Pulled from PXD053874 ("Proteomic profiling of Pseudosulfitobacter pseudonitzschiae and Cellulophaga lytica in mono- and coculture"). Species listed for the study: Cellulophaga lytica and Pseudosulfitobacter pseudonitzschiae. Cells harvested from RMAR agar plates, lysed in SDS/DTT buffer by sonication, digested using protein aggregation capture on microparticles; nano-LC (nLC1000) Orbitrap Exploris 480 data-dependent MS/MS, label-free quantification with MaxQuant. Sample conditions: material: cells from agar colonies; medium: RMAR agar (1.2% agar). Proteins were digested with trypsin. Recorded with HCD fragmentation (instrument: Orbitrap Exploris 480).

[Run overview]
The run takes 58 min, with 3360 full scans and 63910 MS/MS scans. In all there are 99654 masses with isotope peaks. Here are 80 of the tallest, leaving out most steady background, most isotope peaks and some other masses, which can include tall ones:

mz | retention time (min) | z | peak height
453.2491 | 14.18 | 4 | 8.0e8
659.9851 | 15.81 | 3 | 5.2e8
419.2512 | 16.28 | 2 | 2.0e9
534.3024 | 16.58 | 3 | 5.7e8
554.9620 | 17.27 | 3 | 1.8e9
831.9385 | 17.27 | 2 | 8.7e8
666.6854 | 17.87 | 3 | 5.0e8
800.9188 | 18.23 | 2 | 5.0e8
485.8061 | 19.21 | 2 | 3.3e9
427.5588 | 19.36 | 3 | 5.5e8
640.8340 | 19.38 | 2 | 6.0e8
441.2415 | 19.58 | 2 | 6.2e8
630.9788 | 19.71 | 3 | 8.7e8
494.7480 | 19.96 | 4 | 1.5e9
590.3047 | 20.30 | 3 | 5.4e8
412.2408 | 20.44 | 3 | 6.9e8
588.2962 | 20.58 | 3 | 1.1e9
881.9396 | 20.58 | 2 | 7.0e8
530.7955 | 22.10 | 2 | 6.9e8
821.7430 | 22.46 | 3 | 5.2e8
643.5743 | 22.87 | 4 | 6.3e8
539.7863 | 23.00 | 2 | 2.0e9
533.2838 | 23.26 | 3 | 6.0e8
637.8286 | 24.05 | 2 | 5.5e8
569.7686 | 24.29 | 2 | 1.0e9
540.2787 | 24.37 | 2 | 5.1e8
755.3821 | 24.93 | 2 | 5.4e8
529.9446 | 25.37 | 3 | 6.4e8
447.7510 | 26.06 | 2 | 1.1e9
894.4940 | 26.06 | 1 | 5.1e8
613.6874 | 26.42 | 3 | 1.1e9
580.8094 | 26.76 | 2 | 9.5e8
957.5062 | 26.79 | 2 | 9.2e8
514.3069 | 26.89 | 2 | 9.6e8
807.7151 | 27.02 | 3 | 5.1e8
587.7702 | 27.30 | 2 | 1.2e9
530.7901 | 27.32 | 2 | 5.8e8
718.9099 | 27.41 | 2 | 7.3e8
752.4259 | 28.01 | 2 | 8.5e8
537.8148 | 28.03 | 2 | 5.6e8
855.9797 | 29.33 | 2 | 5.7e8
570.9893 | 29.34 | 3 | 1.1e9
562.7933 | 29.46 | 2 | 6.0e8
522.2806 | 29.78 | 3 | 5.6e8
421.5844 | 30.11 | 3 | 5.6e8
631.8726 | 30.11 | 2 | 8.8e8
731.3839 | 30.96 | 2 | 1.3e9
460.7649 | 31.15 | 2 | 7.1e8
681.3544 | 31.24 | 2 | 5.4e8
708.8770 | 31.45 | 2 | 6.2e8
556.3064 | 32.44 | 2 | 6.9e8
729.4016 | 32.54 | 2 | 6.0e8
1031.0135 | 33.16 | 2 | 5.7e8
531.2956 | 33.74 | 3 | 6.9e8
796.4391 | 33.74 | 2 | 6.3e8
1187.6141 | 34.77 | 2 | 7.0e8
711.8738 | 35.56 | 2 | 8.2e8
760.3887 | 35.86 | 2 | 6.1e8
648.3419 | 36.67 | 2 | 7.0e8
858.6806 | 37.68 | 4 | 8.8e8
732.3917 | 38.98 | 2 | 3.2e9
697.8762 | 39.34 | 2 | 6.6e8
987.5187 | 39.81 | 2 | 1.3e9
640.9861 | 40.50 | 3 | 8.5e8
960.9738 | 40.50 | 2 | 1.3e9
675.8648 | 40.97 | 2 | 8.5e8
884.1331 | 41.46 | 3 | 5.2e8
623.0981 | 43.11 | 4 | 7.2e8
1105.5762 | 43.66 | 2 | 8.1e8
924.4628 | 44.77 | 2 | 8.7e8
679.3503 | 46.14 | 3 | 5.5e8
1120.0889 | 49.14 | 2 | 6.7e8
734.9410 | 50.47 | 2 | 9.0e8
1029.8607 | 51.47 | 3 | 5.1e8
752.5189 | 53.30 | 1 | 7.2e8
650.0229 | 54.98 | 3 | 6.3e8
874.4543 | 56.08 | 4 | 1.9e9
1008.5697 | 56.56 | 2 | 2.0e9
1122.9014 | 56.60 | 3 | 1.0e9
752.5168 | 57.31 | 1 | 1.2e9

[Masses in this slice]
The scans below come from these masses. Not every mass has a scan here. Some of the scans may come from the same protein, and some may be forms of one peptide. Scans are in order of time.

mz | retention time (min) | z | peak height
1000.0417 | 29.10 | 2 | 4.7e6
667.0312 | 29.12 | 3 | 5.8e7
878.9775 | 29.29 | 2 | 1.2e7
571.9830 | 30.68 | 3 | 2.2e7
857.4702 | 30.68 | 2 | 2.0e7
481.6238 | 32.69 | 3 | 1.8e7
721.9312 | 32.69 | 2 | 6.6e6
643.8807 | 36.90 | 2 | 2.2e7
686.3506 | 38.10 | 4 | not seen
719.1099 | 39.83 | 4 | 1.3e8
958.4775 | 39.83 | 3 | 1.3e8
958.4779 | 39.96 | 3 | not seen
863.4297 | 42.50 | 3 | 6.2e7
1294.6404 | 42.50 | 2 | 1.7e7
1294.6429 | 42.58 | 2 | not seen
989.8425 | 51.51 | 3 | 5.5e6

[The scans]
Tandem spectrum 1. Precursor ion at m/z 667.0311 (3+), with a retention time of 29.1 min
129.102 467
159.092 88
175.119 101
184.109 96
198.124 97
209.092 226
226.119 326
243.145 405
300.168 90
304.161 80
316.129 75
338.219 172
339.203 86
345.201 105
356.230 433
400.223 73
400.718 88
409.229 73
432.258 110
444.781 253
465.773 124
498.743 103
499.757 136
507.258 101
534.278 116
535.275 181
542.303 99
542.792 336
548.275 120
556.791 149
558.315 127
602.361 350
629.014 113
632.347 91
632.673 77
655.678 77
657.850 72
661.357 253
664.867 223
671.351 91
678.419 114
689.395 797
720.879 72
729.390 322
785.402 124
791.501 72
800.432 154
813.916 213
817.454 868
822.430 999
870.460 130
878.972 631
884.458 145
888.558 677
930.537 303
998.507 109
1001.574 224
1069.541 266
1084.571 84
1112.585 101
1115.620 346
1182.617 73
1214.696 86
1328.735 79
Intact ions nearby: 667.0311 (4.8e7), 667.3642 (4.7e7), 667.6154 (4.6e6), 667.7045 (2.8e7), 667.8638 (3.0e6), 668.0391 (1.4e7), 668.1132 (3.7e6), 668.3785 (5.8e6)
Peaks accounted for:
y1 +R	175.119
y2 +E	304.161
y3 +K	432.258
y5 +GL	602.361
y6 +S	689.395
y6^2+	345.201
y7 +Q	817.454
y7^2+	409.229
y8 +L	930.537
y8^2+	465.773
y9 +A	1001.574
y10 +N	1115.620
y10^2+	558.315
y11 +V	1214.696
y12 +N	1328.735
y12^2+	664.867
y13^2+ +E	729.390
y14^2+ +W	822.430
y15^2+ +L	878.972
y16^3+ +K	629.014
b2 +NK	243.145
b3 +L	356.230
b4 +W	542.303
b5 +E	671.351
b6 +N	785.402
b7 +V	884.458
b8 +N	998.507
b8^2+	499.757
b9 +A	1069.541
b9^2+	535.275
b10 +L	1182.617
y7-NH3	800.432
y7-H2O^2+	400.223
y7-NH3^2+	400.718
y13-NH3^2+	720.879
y14-NH3^2+	813.916
y15-NH3^2+	870.460
b2-NH3	226.119
b3-H2O	338.219
b3-NH3	339.203
parent-NH3^3+	661.357
internal WE	316.129
imm(W)	159.092
Candidate: NKLWENVNALQSGLKER
Probability correct: 99%
Other candidates: none close
Protein: 8-amino-7-oxononanoate synthase (Celly_2722, F0RAH6)

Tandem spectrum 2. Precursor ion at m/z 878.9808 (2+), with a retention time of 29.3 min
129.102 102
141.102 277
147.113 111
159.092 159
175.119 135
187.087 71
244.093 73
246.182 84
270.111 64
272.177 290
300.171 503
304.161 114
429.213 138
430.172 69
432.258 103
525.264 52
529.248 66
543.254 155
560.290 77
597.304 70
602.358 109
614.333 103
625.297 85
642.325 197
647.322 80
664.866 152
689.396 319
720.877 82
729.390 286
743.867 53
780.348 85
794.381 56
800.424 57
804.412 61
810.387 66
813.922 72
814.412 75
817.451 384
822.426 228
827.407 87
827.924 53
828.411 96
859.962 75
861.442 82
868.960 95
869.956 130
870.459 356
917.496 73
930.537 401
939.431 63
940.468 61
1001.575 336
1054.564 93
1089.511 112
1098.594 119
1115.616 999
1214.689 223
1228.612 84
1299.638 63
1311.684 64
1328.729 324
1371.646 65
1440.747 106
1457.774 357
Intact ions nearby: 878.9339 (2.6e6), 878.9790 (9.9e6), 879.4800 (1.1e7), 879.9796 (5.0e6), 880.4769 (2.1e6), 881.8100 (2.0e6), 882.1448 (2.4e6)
Compared with scan 1, the neutral mass is about 242.12 Da lighter. Shared peaks include scan 1's y8, y9, y10, y11, y12, y12^2+, y13^2+ and y14^2+. Shifted by that mass: that scan's b4 to 300.171 (b2 here), b7 to 642.325 (b5 here), b9 to 827.407 (b7 here).
Peaks accounted for:
y1 +R	175.119
y2 +E	304.161
y3 +K	432.258
y5 +GL	602.358
y6 +S	689.396
y7 +Q	817.451
y8 +L	930.537
y9 +A	1001.575
y10 +N	1115.616
y11 +V	1214.689
y12 +N	1328.729
y12^2+	664.866
y13 +E	1457.774
y13^2+	729.390
y14^2+ +W	822.426
b2 +LW	300.171
b3 +E	429.213
b4 +N	543.254
b5 +V	642.325
b7 +NA	827.407
y7-NH3	800.424
y10-NH3	1098.594
y13-NH3	1440.747
y13-NH3^2+	720.877
y14-NH3^2+	813.922
b5-NH3	625.297
b7-NH3	810.387
a2	272.177
a5	614.333
parent-NH3^2+	870.459
internal EN	244.093
internal WEN	430.172
imm(W)	159.092
Candidate: LWENVNALQSGLKER
Probability correct: 90%
Other candidates: none close
Protein: 8-amino-7-oxononanoate synthase (Celly_2722, F0RAH6)

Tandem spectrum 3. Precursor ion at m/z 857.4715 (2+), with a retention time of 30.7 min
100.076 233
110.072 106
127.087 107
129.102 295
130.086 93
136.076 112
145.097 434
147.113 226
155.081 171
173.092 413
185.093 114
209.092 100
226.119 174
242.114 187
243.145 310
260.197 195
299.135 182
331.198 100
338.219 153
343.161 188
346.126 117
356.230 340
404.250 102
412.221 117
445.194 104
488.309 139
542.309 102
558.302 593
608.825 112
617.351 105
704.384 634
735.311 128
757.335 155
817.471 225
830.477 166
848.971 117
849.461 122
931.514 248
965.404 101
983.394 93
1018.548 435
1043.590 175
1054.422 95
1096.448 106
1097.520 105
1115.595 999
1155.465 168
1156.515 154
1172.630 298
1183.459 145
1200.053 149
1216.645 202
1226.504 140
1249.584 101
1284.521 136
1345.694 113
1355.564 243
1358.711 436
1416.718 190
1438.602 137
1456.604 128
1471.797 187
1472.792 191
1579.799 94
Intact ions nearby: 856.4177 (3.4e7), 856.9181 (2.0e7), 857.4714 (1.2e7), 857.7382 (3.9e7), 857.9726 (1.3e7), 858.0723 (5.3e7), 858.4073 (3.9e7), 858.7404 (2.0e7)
Against scan 1, this peptide measures about 285.14 Da lighter. The peaks in common include scan 1's b2, b3 and b4. Moved by the same mass: scan 1's y3 to 147.113 (y1 here), y6 to 404.250 (y4 here), y10 to 830.477 (y8 here), y12 to 1043.590 (y10 here).
Peaks accounted for:
y1 +K	147.113
y2 +L	260.197
y4 +SG	404.250
y8	830.477
y10 +NV	1043.590
y11 +E	1172.630
y12 +W	1358.711
y13 +L	1471.797
b2 +NK	243.145
b3 +L	356.230
b4 +W	542.309
y1-H2O	129.102
y1-NH3	130.086
b2-NH3	226.119
b3-H2O	338.219
internal ENV	343.161
y13 13C	1472.792
Candidate: NKLWENVNALQSGLK
Probability correct: 99%
Other candidates: none close
Protein: 8-amino-7-oxononanoate synthase (Celly_2722, F0RAH6)
Further peaks fit a co-eluting peptide: ATSTMEFSHYAETPSNISEEVIK (3+, m/z 857.74): b2 173.092, y4 488.309, y5 617.351, y6 704.384, y7 817.471, y8 931.514, y9 1018.548, y10 1115.595, y11 1216.645, y12 1345.694, b12 1355.564, y13 1416.718, b13 1456.604

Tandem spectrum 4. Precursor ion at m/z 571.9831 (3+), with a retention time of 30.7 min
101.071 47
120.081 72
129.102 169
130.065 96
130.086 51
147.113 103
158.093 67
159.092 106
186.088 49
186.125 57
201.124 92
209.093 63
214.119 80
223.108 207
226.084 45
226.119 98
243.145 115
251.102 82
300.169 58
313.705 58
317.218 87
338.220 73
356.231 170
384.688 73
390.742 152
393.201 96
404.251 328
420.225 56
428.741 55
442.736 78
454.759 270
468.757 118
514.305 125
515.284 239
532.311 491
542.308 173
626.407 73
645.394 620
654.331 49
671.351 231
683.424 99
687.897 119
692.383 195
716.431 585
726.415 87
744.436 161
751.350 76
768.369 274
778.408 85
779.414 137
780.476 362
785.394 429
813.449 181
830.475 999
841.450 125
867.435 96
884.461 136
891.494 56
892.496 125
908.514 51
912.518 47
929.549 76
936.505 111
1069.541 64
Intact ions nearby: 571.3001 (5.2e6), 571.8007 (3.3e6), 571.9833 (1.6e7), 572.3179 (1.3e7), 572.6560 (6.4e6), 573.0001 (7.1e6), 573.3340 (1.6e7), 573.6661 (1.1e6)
Same neutral mass as scan 3, in a different charge state and at about the same time. The peaks in common include scan 3's b2, b3, b4, y1, y4 and y8.
Peaks accounted for:
y1 +K	147.113
y3 +GL	317.218
y4 +S	404.251
y5 +Q	532.311
y6 +L	645.394
y7 +A	716.431
y8 +N	830.475
y9 +V	929.549
b2 +NK	243.145
b3 +L	356.231
b4 +W	542.308
b5 +E	671.351
b6 +N	785.394
b6^2+	393.201
b7 +V	884.461
b7^2+	442.736
b9 +NA	1069.541
y1-H2O	129.102
y1-NH3	130.086
y5-NH3	515.284
y8-NH3	813.449
y9-NH3	912.518
b2-NH3	226.119
b3-H2O	338.220
b5-NH3	654.331
b6-NH3	768.369
b6-NH3^2+	384.688
b7-NH3	867.435
internal NA-CO	158.093
internal NA	186.088
internal NV-CO	186.125
internal NV	214.119
internal LW	300.169
imm(Q)	101.071
imm(W)	159.092
Candidate: NKLWENVNALQSGLK
Probability correct: 99%
Other candidates: none close
Protein: 8-amino-7-oxononanoate synthase (Celly_2722, F0RAH6)

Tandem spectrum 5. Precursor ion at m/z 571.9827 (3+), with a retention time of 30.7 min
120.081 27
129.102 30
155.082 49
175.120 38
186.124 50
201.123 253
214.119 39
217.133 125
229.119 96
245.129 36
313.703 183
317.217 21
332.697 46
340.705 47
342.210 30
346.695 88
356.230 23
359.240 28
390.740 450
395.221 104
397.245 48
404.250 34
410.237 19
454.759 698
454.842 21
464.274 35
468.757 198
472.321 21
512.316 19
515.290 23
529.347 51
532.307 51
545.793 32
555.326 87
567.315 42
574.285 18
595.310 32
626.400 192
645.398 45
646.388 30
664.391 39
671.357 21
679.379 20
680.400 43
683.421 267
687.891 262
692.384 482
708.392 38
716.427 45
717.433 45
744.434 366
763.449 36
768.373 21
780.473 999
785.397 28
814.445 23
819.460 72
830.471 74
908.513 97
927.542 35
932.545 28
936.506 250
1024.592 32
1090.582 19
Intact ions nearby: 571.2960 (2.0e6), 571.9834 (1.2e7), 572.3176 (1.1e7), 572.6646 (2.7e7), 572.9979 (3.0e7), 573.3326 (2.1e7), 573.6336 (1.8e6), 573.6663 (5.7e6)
The same precursor as scan 4 and at about the same time. Recurring here: scan 4's b5, b6, y3, y4, y5, y6, y7 and y8.
Peaks accounted for:
y3 +GLK	317.217
y4 +S	404.250
y5 +Q	532.307
y6 +L	645.398
y7 +A	716.427
y8 +N	830.471
b3 +NKL	356.230
b5 +WE	671.357
b6 +N	785.397
y1-H2O	129.102
y5-NH3	515.290
b6-NH3	768.373
Candidate: NKLWENVNALQSGLK
Probability correct: 90%
Other candidates: none close
Protein: 8-amino-7-oxononanoate synthase (Celly_2722, F0RAH6)

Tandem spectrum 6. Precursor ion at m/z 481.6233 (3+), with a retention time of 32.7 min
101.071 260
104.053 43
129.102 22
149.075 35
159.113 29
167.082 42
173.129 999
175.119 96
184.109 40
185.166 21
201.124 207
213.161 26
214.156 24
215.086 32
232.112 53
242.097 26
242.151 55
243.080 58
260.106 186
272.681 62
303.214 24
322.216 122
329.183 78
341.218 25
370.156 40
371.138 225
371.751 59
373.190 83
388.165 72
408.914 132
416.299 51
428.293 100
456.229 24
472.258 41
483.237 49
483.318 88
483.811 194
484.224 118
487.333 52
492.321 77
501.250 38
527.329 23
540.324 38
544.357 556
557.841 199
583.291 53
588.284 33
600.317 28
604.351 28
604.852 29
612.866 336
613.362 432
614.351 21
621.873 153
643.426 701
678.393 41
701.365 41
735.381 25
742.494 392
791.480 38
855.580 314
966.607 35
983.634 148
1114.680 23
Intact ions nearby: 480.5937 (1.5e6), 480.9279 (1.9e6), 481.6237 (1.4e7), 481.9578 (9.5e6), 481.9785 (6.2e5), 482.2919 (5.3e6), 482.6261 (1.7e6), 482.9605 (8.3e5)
Peaks accounted for:
y1 +R	175.119
y2 +K	303.214
y3 +L	416.299
y4 +A	487.333
y5 +G	544.357
y5^2+	272.681
y6 +V	643.426
y6^2+	322.216
y7 +V	742.494
y7^2+	371.751
y8 +L	855.580
y8^2+	428.293
y9 +Q	983.634
y9^2+	492.321
y10 +M	1114.680
y10^2+	557.841
y11^2+ +Q	621.873
b2 +SL	201.124
b3 +Q	329.183
b5 +MQ	588.284
b6 +L	701.365
y5-NH3	527.329
y9-NH3	966.607
y9-NH3^2+	483.811
y11-NH3^2+	613.362
a2	173.129
internal LV-CO	185.166
internal LV	213.161
internal LQ-CO	214.156
internal QM-CO	232.112
internal LQ	242.151
internal QM	260.106
internal QLV	341.218
internal LQM	373.190
internal QMQ	388.165
internal MQLV	472.258
internal LQMQ	501.250
imm(Q)	101.071
imm(M)	104.053
Candidate: SLQMQLVVGALKR
Probability correct: 99%
Other candidates: none close
Protein: 8-amino-7-oxononanoate synthase (Celly_2722, F0RAH6)

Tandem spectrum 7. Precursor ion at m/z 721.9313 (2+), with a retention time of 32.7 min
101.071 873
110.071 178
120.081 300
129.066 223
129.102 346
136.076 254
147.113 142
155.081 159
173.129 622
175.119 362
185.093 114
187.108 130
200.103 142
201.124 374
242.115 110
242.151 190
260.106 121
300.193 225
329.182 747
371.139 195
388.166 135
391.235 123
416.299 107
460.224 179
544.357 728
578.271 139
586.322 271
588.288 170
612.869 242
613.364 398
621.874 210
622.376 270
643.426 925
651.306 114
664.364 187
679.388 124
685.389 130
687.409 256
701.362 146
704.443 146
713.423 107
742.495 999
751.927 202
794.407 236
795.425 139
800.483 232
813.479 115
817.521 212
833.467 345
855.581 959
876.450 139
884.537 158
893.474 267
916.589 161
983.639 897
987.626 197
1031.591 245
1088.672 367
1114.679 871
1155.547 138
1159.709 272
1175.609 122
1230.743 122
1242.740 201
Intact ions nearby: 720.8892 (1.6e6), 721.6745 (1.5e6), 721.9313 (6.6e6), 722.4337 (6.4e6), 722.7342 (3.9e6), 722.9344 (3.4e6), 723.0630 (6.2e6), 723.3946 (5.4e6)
The same neutral mass as scan 6, at another charge and at about the same time. Recurring here: that scan's y3, y5, y6, y7, y8, y9, y10 and y11^2+.
Peaks accounted for:
y1 +R	175.119
y3 +LK	416.299
y5 +GA	544.357
y6 +V	643.426
y7 +V	742.495
y8 +L	855.581
y9 +Q	983.639
y10 +M	1114.679
y11 +Q	1242.740
y11^2+	621.874
b2 +SL	201.124
b3 +Q	329.182
b4 +M	460.224
b5 +Q	588.288
b6 +L	701.362
y11-NH3^2+	613.364
a2	173.129
parent-NH3^2+	713.423
internal LQ	242.151
internal QM	260.106
internal QMQ	388.166
imm(Q)	101.071
y11^2+ 13C	622.376
Candidate: SLQMQLVVGALKR
Probability correct: 99%
Other candidates: none close
Protein: 8-amino-7-oxononanoate synthase (Celly_2722, F0RAH6)
Further peaks fit a co-eluting peptide: GAASTLYGTNAATAVINITTKK (3+, m/z 722.73): b2 129.066, y1 147.113, b3 200.103, y7 817.521, y8 916.589, y9 987.626, y10 1088.672, y11 1159.709, y12 1230.743

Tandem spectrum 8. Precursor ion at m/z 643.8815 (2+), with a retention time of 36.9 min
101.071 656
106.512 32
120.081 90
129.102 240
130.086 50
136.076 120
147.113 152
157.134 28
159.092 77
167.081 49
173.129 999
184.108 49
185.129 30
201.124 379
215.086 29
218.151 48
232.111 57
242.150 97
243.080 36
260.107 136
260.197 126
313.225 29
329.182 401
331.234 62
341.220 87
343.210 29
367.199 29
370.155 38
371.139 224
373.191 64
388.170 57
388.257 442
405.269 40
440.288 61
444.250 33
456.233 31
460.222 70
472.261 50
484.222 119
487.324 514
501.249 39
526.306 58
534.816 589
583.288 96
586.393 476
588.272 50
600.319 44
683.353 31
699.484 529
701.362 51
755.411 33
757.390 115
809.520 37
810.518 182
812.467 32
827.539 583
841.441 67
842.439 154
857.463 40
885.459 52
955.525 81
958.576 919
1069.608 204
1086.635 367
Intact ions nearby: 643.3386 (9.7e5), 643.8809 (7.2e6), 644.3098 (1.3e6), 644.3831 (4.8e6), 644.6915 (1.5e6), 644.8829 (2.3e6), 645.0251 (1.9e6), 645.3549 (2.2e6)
Relative to scan 7, the neutral mass is about 156.10 Da lighter. Shared peaks include that scan's b2, b3, b4 and b6. Shifted by that mass: that scan's y3 to 260.197 (y2 here), y5 to 388.257 (y4 here), y6 to 487.324 (y5 here), y7 to 586.393 (y6 here), y8 to 699.484 (y7 here).
Peaks accounted for:
y1 +K	147.113
y2 +L	260.197
y3 +A	331.234
y4 +G	388.257
y5 +V	487.324
y6 +V	586.393
y7 +L	699.484
y8 +Q	827.539
y9 +M	958.576
y10 +Q	1086.635
b2 +SL	201.124
b3 +Q	329.182
b4 +M	460.222
b6 +QL	701.362
y1-H2O	129.102
y1-NH3	130.086
y3-H2O	313.225
y10-NH3	1069.608
b6-H2O	683.353
a2	173.129
internal AL-CO	157.134
internal AL	185.129
internal QM-CO	232.111
internal LQ	242.150
internal QM	260.107
internal QLV	341.220
internal LQM	373.191
internal QLVV	440.288
internal MQLV	472.261
internal LQMQ	501.249
imm(Q)	101.071
Candidate: SLQMQLVVGALK
Probability correct: 99%
Other candidates: none close
Protein: 8-amino-7-oxononanoate synthase (Celly_2722, F0RAH6)

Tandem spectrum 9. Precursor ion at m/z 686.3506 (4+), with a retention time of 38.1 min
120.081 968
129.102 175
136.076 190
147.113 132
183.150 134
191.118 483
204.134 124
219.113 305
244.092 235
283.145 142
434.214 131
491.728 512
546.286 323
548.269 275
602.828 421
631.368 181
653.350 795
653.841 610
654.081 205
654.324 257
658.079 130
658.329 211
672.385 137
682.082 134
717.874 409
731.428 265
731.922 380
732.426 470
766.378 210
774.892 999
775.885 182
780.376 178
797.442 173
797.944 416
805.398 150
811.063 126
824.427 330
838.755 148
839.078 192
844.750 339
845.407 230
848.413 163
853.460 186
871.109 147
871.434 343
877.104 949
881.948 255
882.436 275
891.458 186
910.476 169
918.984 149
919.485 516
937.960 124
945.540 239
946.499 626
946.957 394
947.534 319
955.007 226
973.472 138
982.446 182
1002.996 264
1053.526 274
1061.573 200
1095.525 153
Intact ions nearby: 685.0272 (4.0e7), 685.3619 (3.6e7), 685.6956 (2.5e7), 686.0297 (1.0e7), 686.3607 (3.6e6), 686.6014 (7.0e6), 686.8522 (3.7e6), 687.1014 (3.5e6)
Peaks accounted for:
y9^2+	546.286
y10^2+ +L	602.828
y11^2+ +T	653.350
y12^2+ +E	717.874
y13^2+ +N	774.892
y14^2+ +V	824.427
y15^2+ +D	881.948
y17^2+ +LE	1002.996
y18^2+ +T	1053.526
y21^3+ +TSH	811.063
y22^3+ +T	844.750
y23^3+ +P	877.104
y23^4+	658.079
b10	1095.525
b10^2+	548.269
y13-NH3^2+	766.378
y16-NH3^2+	937.960
a2	183.150
parent-NH3^4+	682.082
imm(F)	120.081
y23^4+ 13C	658.329
Candidate: IPTTSHTLEDVNETLNAFDAIRER
Probability correct: 99%
Other candidates: none close
Protein: 8-amino-7-oxononanoate synthase (Celly_2722, F0RAH6)

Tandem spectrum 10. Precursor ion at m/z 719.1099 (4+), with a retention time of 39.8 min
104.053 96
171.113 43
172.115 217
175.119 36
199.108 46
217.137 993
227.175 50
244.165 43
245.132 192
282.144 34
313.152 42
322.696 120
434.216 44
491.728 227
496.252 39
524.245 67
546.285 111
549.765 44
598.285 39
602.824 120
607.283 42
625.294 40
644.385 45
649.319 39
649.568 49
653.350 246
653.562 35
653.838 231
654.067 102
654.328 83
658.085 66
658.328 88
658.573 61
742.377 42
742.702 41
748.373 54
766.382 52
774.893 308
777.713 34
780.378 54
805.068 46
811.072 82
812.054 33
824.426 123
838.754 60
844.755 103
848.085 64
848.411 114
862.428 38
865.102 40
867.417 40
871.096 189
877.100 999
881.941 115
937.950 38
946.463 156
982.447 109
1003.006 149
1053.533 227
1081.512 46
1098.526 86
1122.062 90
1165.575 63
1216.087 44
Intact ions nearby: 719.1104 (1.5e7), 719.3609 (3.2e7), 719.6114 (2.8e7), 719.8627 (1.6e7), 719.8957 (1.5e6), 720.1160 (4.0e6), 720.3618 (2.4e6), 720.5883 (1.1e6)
Relative to scan 9, the neutral mass is about 131.04 Da heavier. The peaks in common include scan 9's y13^2+, y14^2+, y15^2+, y17^2+, y18^2+, y21^3+, y22^3+ and y23^3+.
Peaks accounted for:
y1 +R	175.119
y5	644.385
y5^2+	322.696
y9^2+	546.285
y10^2+ +L	602.824
y11^2+ +T	653.350
y13^2+ +NE	774.893
y14^2+ +V	824.426
y15^2+ +D	881.941
y16^2+ +E	946.463
y17^2+ +L	1003.006
y18^2+ +T	1053.533
y19^2+ +H	1122.062
y19^3+	748.373
y20^2+ +S	1165.575
y21^2+ +T	1216.087
y21^3+	811.072
y22^3+ +T	844.755
y23^3+ +P	877.100
b2 +MI	245.132
y13-NH3^2+	766.382
y16-NH3^2+	937.950
a2	217.137
internal PT-CO	171.113
internal PT	199.108
internal PTTSH	524.245
internal PTTSHT	625.294
imm(M)	104.053
Candidate: MIPTTSHTLEDVNETLNAFDAIRER
Probability correct: 99%
Other candidates: none close
Protein: 8-amino-7-oxononanoate synthase (Celly_2722, F0RAH6)

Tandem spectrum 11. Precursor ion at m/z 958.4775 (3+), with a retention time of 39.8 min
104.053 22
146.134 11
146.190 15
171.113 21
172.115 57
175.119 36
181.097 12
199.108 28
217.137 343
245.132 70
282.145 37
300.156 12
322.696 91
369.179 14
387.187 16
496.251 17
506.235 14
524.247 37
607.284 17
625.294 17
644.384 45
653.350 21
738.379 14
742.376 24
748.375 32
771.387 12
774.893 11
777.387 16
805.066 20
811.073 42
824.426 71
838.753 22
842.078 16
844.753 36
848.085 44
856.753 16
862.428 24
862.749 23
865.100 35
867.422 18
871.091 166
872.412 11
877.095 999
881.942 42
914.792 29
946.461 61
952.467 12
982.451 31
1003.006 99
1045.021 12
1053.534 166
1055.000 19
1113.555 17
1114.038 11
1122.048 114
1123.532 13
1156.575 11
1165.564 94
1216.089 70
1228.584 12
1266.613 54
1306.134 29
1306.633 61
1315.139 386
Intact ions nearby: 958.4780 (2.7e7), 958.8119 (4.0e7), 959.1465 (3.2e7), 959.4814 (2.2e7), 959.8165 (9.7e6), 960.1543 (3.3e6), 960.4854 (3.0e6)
Same neutral mass as scan 10, in a different charge state and at about the same time. The peaks in common include scan 10's y16^2+, y17^2+, y18^2+, y19^2+, y20^2+, y21^2+, y22^3+ and y23^3+.
Peaks accounted for:
y1 +R	175.119
y5	644.384
y5^2+	322.696
y11^2+	653.350
y13^2+ +NE	774.893
y14^2+ +V	824.426
y15^2+ +D	881.942
y16^2+ +E	946.461
y17^2+ +L	1003.006
y18^2+ +T	1053.534
y19^2+ +H	1122.048
y20^2+ +S	1165.564
y21^2+ +T	1216.089
y22^2+ +T	1266.613
y22^3+	844.753
y23^2+ +P	1315.139
y23^3+	877.095
y24^3+ +I	914.792
b2 +MI	245.132
y18-NH3^2+	1045.021
y19-NH3^2+	1113.555
y20-H2O^2+	1156.575
y23-H2O^2+	1306.134
y23-NH3^2+	1306.633
a2	217.137
parent-H2O^3+	952.467
internal PT-CO	171.113
internal PT-H2O	181.097
internal PT	199.108
internal PTT-H2O	282.145
internal PTT	300.156
internal PTTS	387.187
internal PTTSH	524.247
internal PTTSHT	625.294
imm(M)	104.053
Candidate: MIPTTSHTLEDVNETLNAFDAIRER
Probability correct: 99%
Other candidates: none close
Protein: 8-amino-7-oxononanoate synthase (Celly_2722, F0RAH6)

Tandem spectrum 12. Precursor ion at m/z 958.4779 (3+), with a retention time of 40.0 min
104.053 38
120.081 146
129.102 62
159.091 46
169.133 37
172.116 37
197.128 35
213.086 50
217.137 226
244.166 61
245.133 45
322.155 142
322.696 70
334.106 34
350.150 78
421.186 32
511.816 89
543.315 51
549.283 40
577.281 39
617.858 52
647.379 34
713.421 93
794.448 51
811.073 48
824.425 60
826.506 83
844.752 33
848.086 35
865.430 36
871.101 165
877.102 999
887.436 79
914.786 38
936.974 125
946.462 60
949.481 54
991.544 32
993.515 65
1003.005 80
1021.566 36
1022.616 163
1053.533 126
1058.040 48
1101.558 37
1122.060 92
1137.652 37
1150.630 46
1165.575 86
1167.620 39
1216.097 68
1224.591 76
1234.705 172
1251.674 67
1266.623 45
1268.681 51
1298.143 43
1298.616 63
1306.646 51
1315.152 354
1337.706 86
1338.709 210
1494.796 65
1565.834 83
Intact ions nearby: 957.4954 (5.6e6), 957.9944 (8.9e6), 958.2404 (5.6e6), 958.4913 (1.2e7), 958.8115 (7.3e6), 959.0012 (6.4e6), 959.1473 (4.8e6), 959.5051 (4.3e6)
The same precursor as scan 11 and at about the same time. Shared peaks include that scan's y18^2+, y19^2+, y20^2+, y21^2+, y22^2+, y22^3+, y23^2+ and y23^3+.
Peaks accounted for:
y5^2+	322.696
y14^2+	824.425
y16^2+ +ED	946.462
y17^2+ +L	1003.005
y18^2+ +T	1053.533
y19^2+ +H	1122.060
y20^2+ +S	1165.575
y21^2+ +T	1216.097
y22^2+ +T	1266.623
y22^3+	844.752
y23^2+ +P	1315.152
y23^3+	877.102
b2 +MI	245.133
y23-NH3^2+	1306.646
a2	217.137
imm(M)	104.053
imm(F)	120.081
Candidate: MIPTTSHTLEDVNETLNAFDAIRER
Probability correct: 90%
Other candidates: none close
Protein: 8-amino-7-oxononanoate synthase (Celly_2722, F0RAH6)

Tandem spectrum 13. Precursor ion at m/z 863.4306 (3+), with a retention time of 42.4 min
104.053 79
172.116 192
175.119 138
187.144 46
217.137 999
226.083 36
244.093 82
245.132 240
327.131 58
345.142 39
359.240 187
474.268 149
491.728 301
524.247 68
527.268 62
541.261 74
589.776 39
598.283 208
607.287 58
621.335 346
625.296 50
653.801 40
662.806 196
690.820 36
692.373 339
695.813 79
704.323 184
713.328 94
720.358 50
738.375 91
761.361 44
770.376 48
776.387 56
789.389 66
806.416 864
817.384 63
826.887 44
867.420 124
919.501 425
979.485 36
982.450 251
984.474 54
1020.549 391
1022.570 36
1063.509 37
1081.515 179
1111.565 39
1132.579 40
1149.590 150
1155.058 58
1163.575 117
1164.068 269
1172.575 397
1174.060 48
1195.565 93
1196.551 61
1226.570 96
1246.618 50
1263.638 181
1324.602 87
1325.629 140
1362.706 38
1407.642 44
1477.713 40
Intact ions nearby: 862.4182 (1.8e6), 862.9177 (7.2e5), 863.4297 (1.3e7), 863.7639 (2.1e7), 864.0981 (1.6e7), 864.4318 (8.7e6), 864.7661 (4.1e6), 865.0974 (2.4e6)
Against scan 10, this peptide measures about 285.14 Da lighter. Shared peaks include that scan's b2 and y1. Shifted by that mass, divided by the ion's charge: that scan's y5 to 359.240 (y3 here), y19^2+ to 979.485 (y17^2+ here).
Peaks accounted for:
y1 +R	175.119
y3 +AI	359.240
y4 +D	474.268
y5 +F	621.335
y6 +A	692.373
y7 +N	806.416
y8 +L	919.501
y9 +T	1020.549
y10 +E	1149.590
y11 +N	1263.638
y12 +V	1362.706
y17^2+	979.485
y21^2+	1172.575
b2 +MI	245.132
b11	1226.570
b18^2+	984.474
y7-NH3	789.389
y11-NH3	1246.618
y21-H2O^2+	1163.575
y21-NH3^2+	1164.068
a2	217.137
internal NE-H2O	226.083
internal NE	244.093
internal NET-H2O	327.131
internal NET	345.142
internal PTTSH	524.247
internal PTTSHT	625.296
imm(M)	104.053
Candidate: MIPTTSHTLEDVNETLNAFDAIR
Probability correct: 99%
Other candidates: none close
Protein: 8-amino-7-oxononanoate synthase (Celly_2722, F0RAH6)

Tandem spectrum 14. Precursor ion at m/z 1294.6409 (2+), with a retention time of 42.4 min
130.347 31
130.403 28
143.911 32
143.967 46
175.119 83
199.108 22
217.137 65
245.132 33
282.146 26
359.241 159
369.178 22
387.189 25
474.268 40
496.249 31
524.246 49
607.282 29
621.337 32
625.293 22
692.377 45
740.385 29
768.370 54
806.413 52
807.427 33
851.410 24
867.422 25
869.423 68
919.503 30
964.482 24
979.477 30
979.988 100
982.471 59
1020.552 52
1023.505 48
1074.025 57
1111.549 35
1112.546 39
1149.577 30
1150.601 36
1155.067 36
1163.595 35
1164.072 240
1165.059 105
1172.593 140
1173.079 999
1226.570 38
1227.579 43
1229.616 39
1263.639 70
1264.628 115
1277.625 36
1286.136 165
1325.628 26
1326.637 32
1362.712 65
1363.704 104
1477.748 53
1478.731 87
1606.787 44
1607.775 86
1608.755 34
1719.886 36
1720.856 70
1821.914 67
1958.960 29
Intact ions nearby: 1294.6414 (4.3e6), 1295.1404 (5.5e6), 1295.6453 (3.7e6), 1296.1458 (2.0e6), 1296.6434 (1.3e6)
The same neutral mass as scan 13, in a different charge state and at about the same time. Shared peaks include scan 13's y7, y8, y9, y10, y11, y12, y17^2+ and y21^2+.
Peaks accounted for:
y1 +R	175.119
y3 +AI	359.241
y4 +D	474.268
y5 +F	621.337
y6 +A	692.377
y7 +N	806.413
y8 +L	919.503
y9 +T	1020.552
y10 +E	1149.577
y11 +N	1263.639
y12 +V	1362.712
y13 +D	1477.748
y14 +E	1606.787
y15 +L	1719.886
y17^2+ +HT	979.477
y21^2+	1172.593
b2 +MI	245.132
b7	768.370
b8 +T	869.423
b10 +LE	1111.549
b11 +D	1226.570
b12 +V	1325.628
y21-NH3^2+	1164.072
b8-H2O	851.410
b9-H2O	964.482
a2	217.137
parent-NH3^2+	1286.136
internal PTTS	387.189
internal PTTSH	524.246
internal PTTSHT	625.293
b10 13C	1112.546
b11 13C	1227.579
b12 13C	1326.637
y12 13C	1363.704
Candidate: MIPTTSHTLEDVNETLNAFDAIR
Probability correct: 99%
Other candidates: none close
Protein: 8-amino-7-oxononanoate synthase (Celly_2722, F0RAH6)

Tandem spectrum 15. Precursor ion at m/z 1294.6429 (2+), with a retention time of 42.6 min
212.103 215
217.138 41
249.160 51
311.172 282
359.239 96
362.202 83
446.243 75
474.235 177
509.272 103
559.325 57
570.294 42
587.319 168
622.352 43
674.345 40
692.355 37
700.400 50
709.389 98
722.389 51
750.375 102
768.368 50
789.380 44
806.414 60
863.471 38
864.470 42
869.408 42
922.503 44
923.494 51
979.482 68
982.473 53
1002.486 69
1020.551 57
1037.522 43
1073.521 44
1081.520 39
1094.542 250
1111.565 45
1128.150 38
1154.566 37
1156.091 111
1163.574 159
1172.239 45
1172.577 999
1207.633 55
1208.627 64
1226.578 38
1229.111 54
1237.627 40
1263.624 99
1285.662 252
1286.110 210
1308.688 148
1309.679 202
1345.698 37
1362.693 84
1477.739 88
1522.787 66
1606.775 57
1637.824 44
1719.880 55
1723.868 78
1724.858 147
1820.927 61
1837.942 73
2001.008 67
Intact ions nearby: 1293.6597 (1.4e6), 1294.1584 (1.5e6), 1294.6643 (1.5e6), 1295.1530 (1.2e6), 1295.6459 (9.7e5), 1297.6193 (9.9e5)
The same neutral mass as scan 13, at another charge and at about the same time. The peaks in common include scan 13's b11, y3, y7, y9, y11, y12, y17^2+ and y21^2+.
Peaks accounted for:
y3 +AIR	359.239
y7	806.414
y9 +TL	1020.551
y11 +NE	1263.624
y12 +V	1362.693
y13 +D	1477.739
y14 +E	1606.775
y15 +L	1719.880
y16 +T	1820.927
y17^2+ +H	979.482
y19^2+ +TS	1073.521
y21^2+ +PT	1172.577
y22^2+ +I	1229.111
b7	768.368
b8 +T	869.408
b10 +LE	1111.565
b11 +D	1226.578
y7-NH3	789.380
y12-NH3	1345.698
y21-H2O^2+	1163.574
a2	217.138
parent-NH3^2+	1286.110
Candidate: MIPTTSHTLEDVNETLNAFDAIR
Probability correct: 99%
Other candidates: none close
Protein: 8-amino-7-oxononanoate synthase (Celly_2722, F0RAH6)

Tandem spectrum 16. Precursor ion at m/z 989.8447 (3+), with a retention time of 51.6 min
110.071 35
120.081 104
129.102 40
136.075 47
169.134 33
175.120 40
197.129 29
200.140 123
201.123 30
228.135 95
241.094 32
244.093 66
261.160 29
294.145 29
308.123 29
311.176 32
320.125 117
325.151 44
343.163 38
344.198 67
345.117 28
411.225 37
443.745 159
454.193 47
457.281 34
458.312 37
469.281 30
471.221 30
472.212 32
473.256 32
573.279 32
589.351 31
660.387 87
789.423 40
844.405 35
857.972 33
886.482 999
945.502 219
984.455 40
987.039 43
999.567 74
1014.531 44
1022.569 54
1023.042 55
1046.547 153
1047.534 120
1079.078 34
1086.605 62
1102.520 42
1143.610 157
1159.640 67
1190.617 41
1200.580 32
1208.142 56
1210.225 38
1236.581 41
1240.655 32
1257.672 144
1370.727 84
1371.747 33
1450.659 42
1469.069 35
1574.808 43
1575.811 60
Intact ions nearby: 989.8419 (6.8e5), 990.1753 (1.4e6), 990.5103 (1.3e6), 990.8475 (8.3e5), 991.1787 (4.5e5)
Peaks accounted for:
y1 +R	175.120
y4 +ALV	458.312
y5 +M	589.351
y6 +A	660.387
y7 +E	789.423
y8 +P	886.482
y8^2+	443.745
y9 +I	999.567
y10 +S	1086.605
y11 +G	1143.610
y12 +N	1257.672
y13 +L	1370.727
b3 +GFD	320.125
y12-NH3	1240.655
y20-H2O^2+	1079.078
b5-H2O	472.212
internal PV-CO	169.134
internal PV	197.129
internal LN-CO	200.140
internal VT	201.123
internal LN	228.135
internal FL	261.160
internal PVF	344.198
internal IPEA	411.225
internal PVFL	457.281
imm(F)	120.081
Candidate: GFDIGTTTSC[+71.0371]VTPVFLNGSIPEAMALVR
Probability correct: 90%
Other candidates: none close
Protein: 8-amino-7-oxononanoate synthase (Celly_2722, F0RAH6)

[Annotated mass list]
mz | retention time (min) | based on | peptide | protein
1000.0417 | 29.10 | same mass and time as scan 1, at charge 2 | NKLWENVNALQSGLKER | 8-amino-7-oxononanoate synthase (F0RAH6)
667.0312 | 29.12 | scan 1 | NKLWENVNALQSGLKER | 8-amino-7-oxononanoate synthase (F0RAH6)
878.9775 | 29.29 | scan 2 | LWENVNALQSGLKER | 8-amino-7-oxononanoate synthase (F0RAH6)
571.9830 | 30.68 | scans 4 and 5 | NKLWENVNALQSGLK | 8-amino-7-oxononanoate synthase (F0RAH6)
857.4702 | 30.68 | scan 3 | NKLWENVNALQSGLK | 8-amino-7-oxononanoate synthase (F0RAH6)
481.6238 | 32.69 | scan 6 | SLQMQLVVGALKR | 8-amino-7-oxononanoate synthase (F0RAH6)
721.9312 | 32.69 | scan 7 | SLQMQLVVGALKR | 8-amino-7-oxononanoate synthase (F0RAH6)
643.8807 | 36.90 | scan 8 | SLQMQLVVGALK | 8-amino-7-oxononanoate synthase (F0RAH6)
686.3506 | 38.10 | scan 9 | IPTTSHTLEDVNETLNAFDAIRER | 8-amino-7-oxononanoate synthase (F0RAH6)
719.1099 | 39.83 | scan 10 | MIPTTSHTLEDVNETLNAFDAIRER | 8-amino-7-oxononanoate synthase (F0RAH6)
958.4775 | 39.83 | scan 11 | MIPTTSHTLEDVNETLNAFDAIRER | 8-amino-7-oxononanoate synthase (F0RAH6)
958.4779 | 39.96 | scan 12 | MIPTTSHTLEDVNETLNAFDAIRER | 8-amino-7-oxononanoate synthase (F0RAH6)
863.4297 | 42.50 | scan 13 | MIPTTSHTLEDVNETLNAFDAIR | 8-amino-7-oxononanoate synthase (F0RAH6)
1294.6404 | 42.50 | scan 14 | MIPTTSHTLEDVNETLNAFDAIR | 8-amino-7-oxononanoate synthase (F0RAH6)
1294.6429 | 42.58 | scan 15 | MIPTTSHTLEDVNETLNAFDAIR | 8-amino-7-oxononanoate synthase (F0RAH6)
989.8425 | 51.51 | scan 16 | GFDIGTTTSC[+71.0371]VTPVFLNGSIPEAMALVR | 8-amino-7-oxononanoate synthase (F0RAH6)

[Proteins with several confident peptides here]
- Scans 1, 2, 3, 4, 5, 6, 7, 8, 9, 10, 11, 12, 13, 14, 15 and 16: 9 peptides of 8-amino-7-oxononanoate synthase (Celly_2722, F0RAH6). These scans cover residues 281-293, 305-349 and 376-400 of its 419 residues.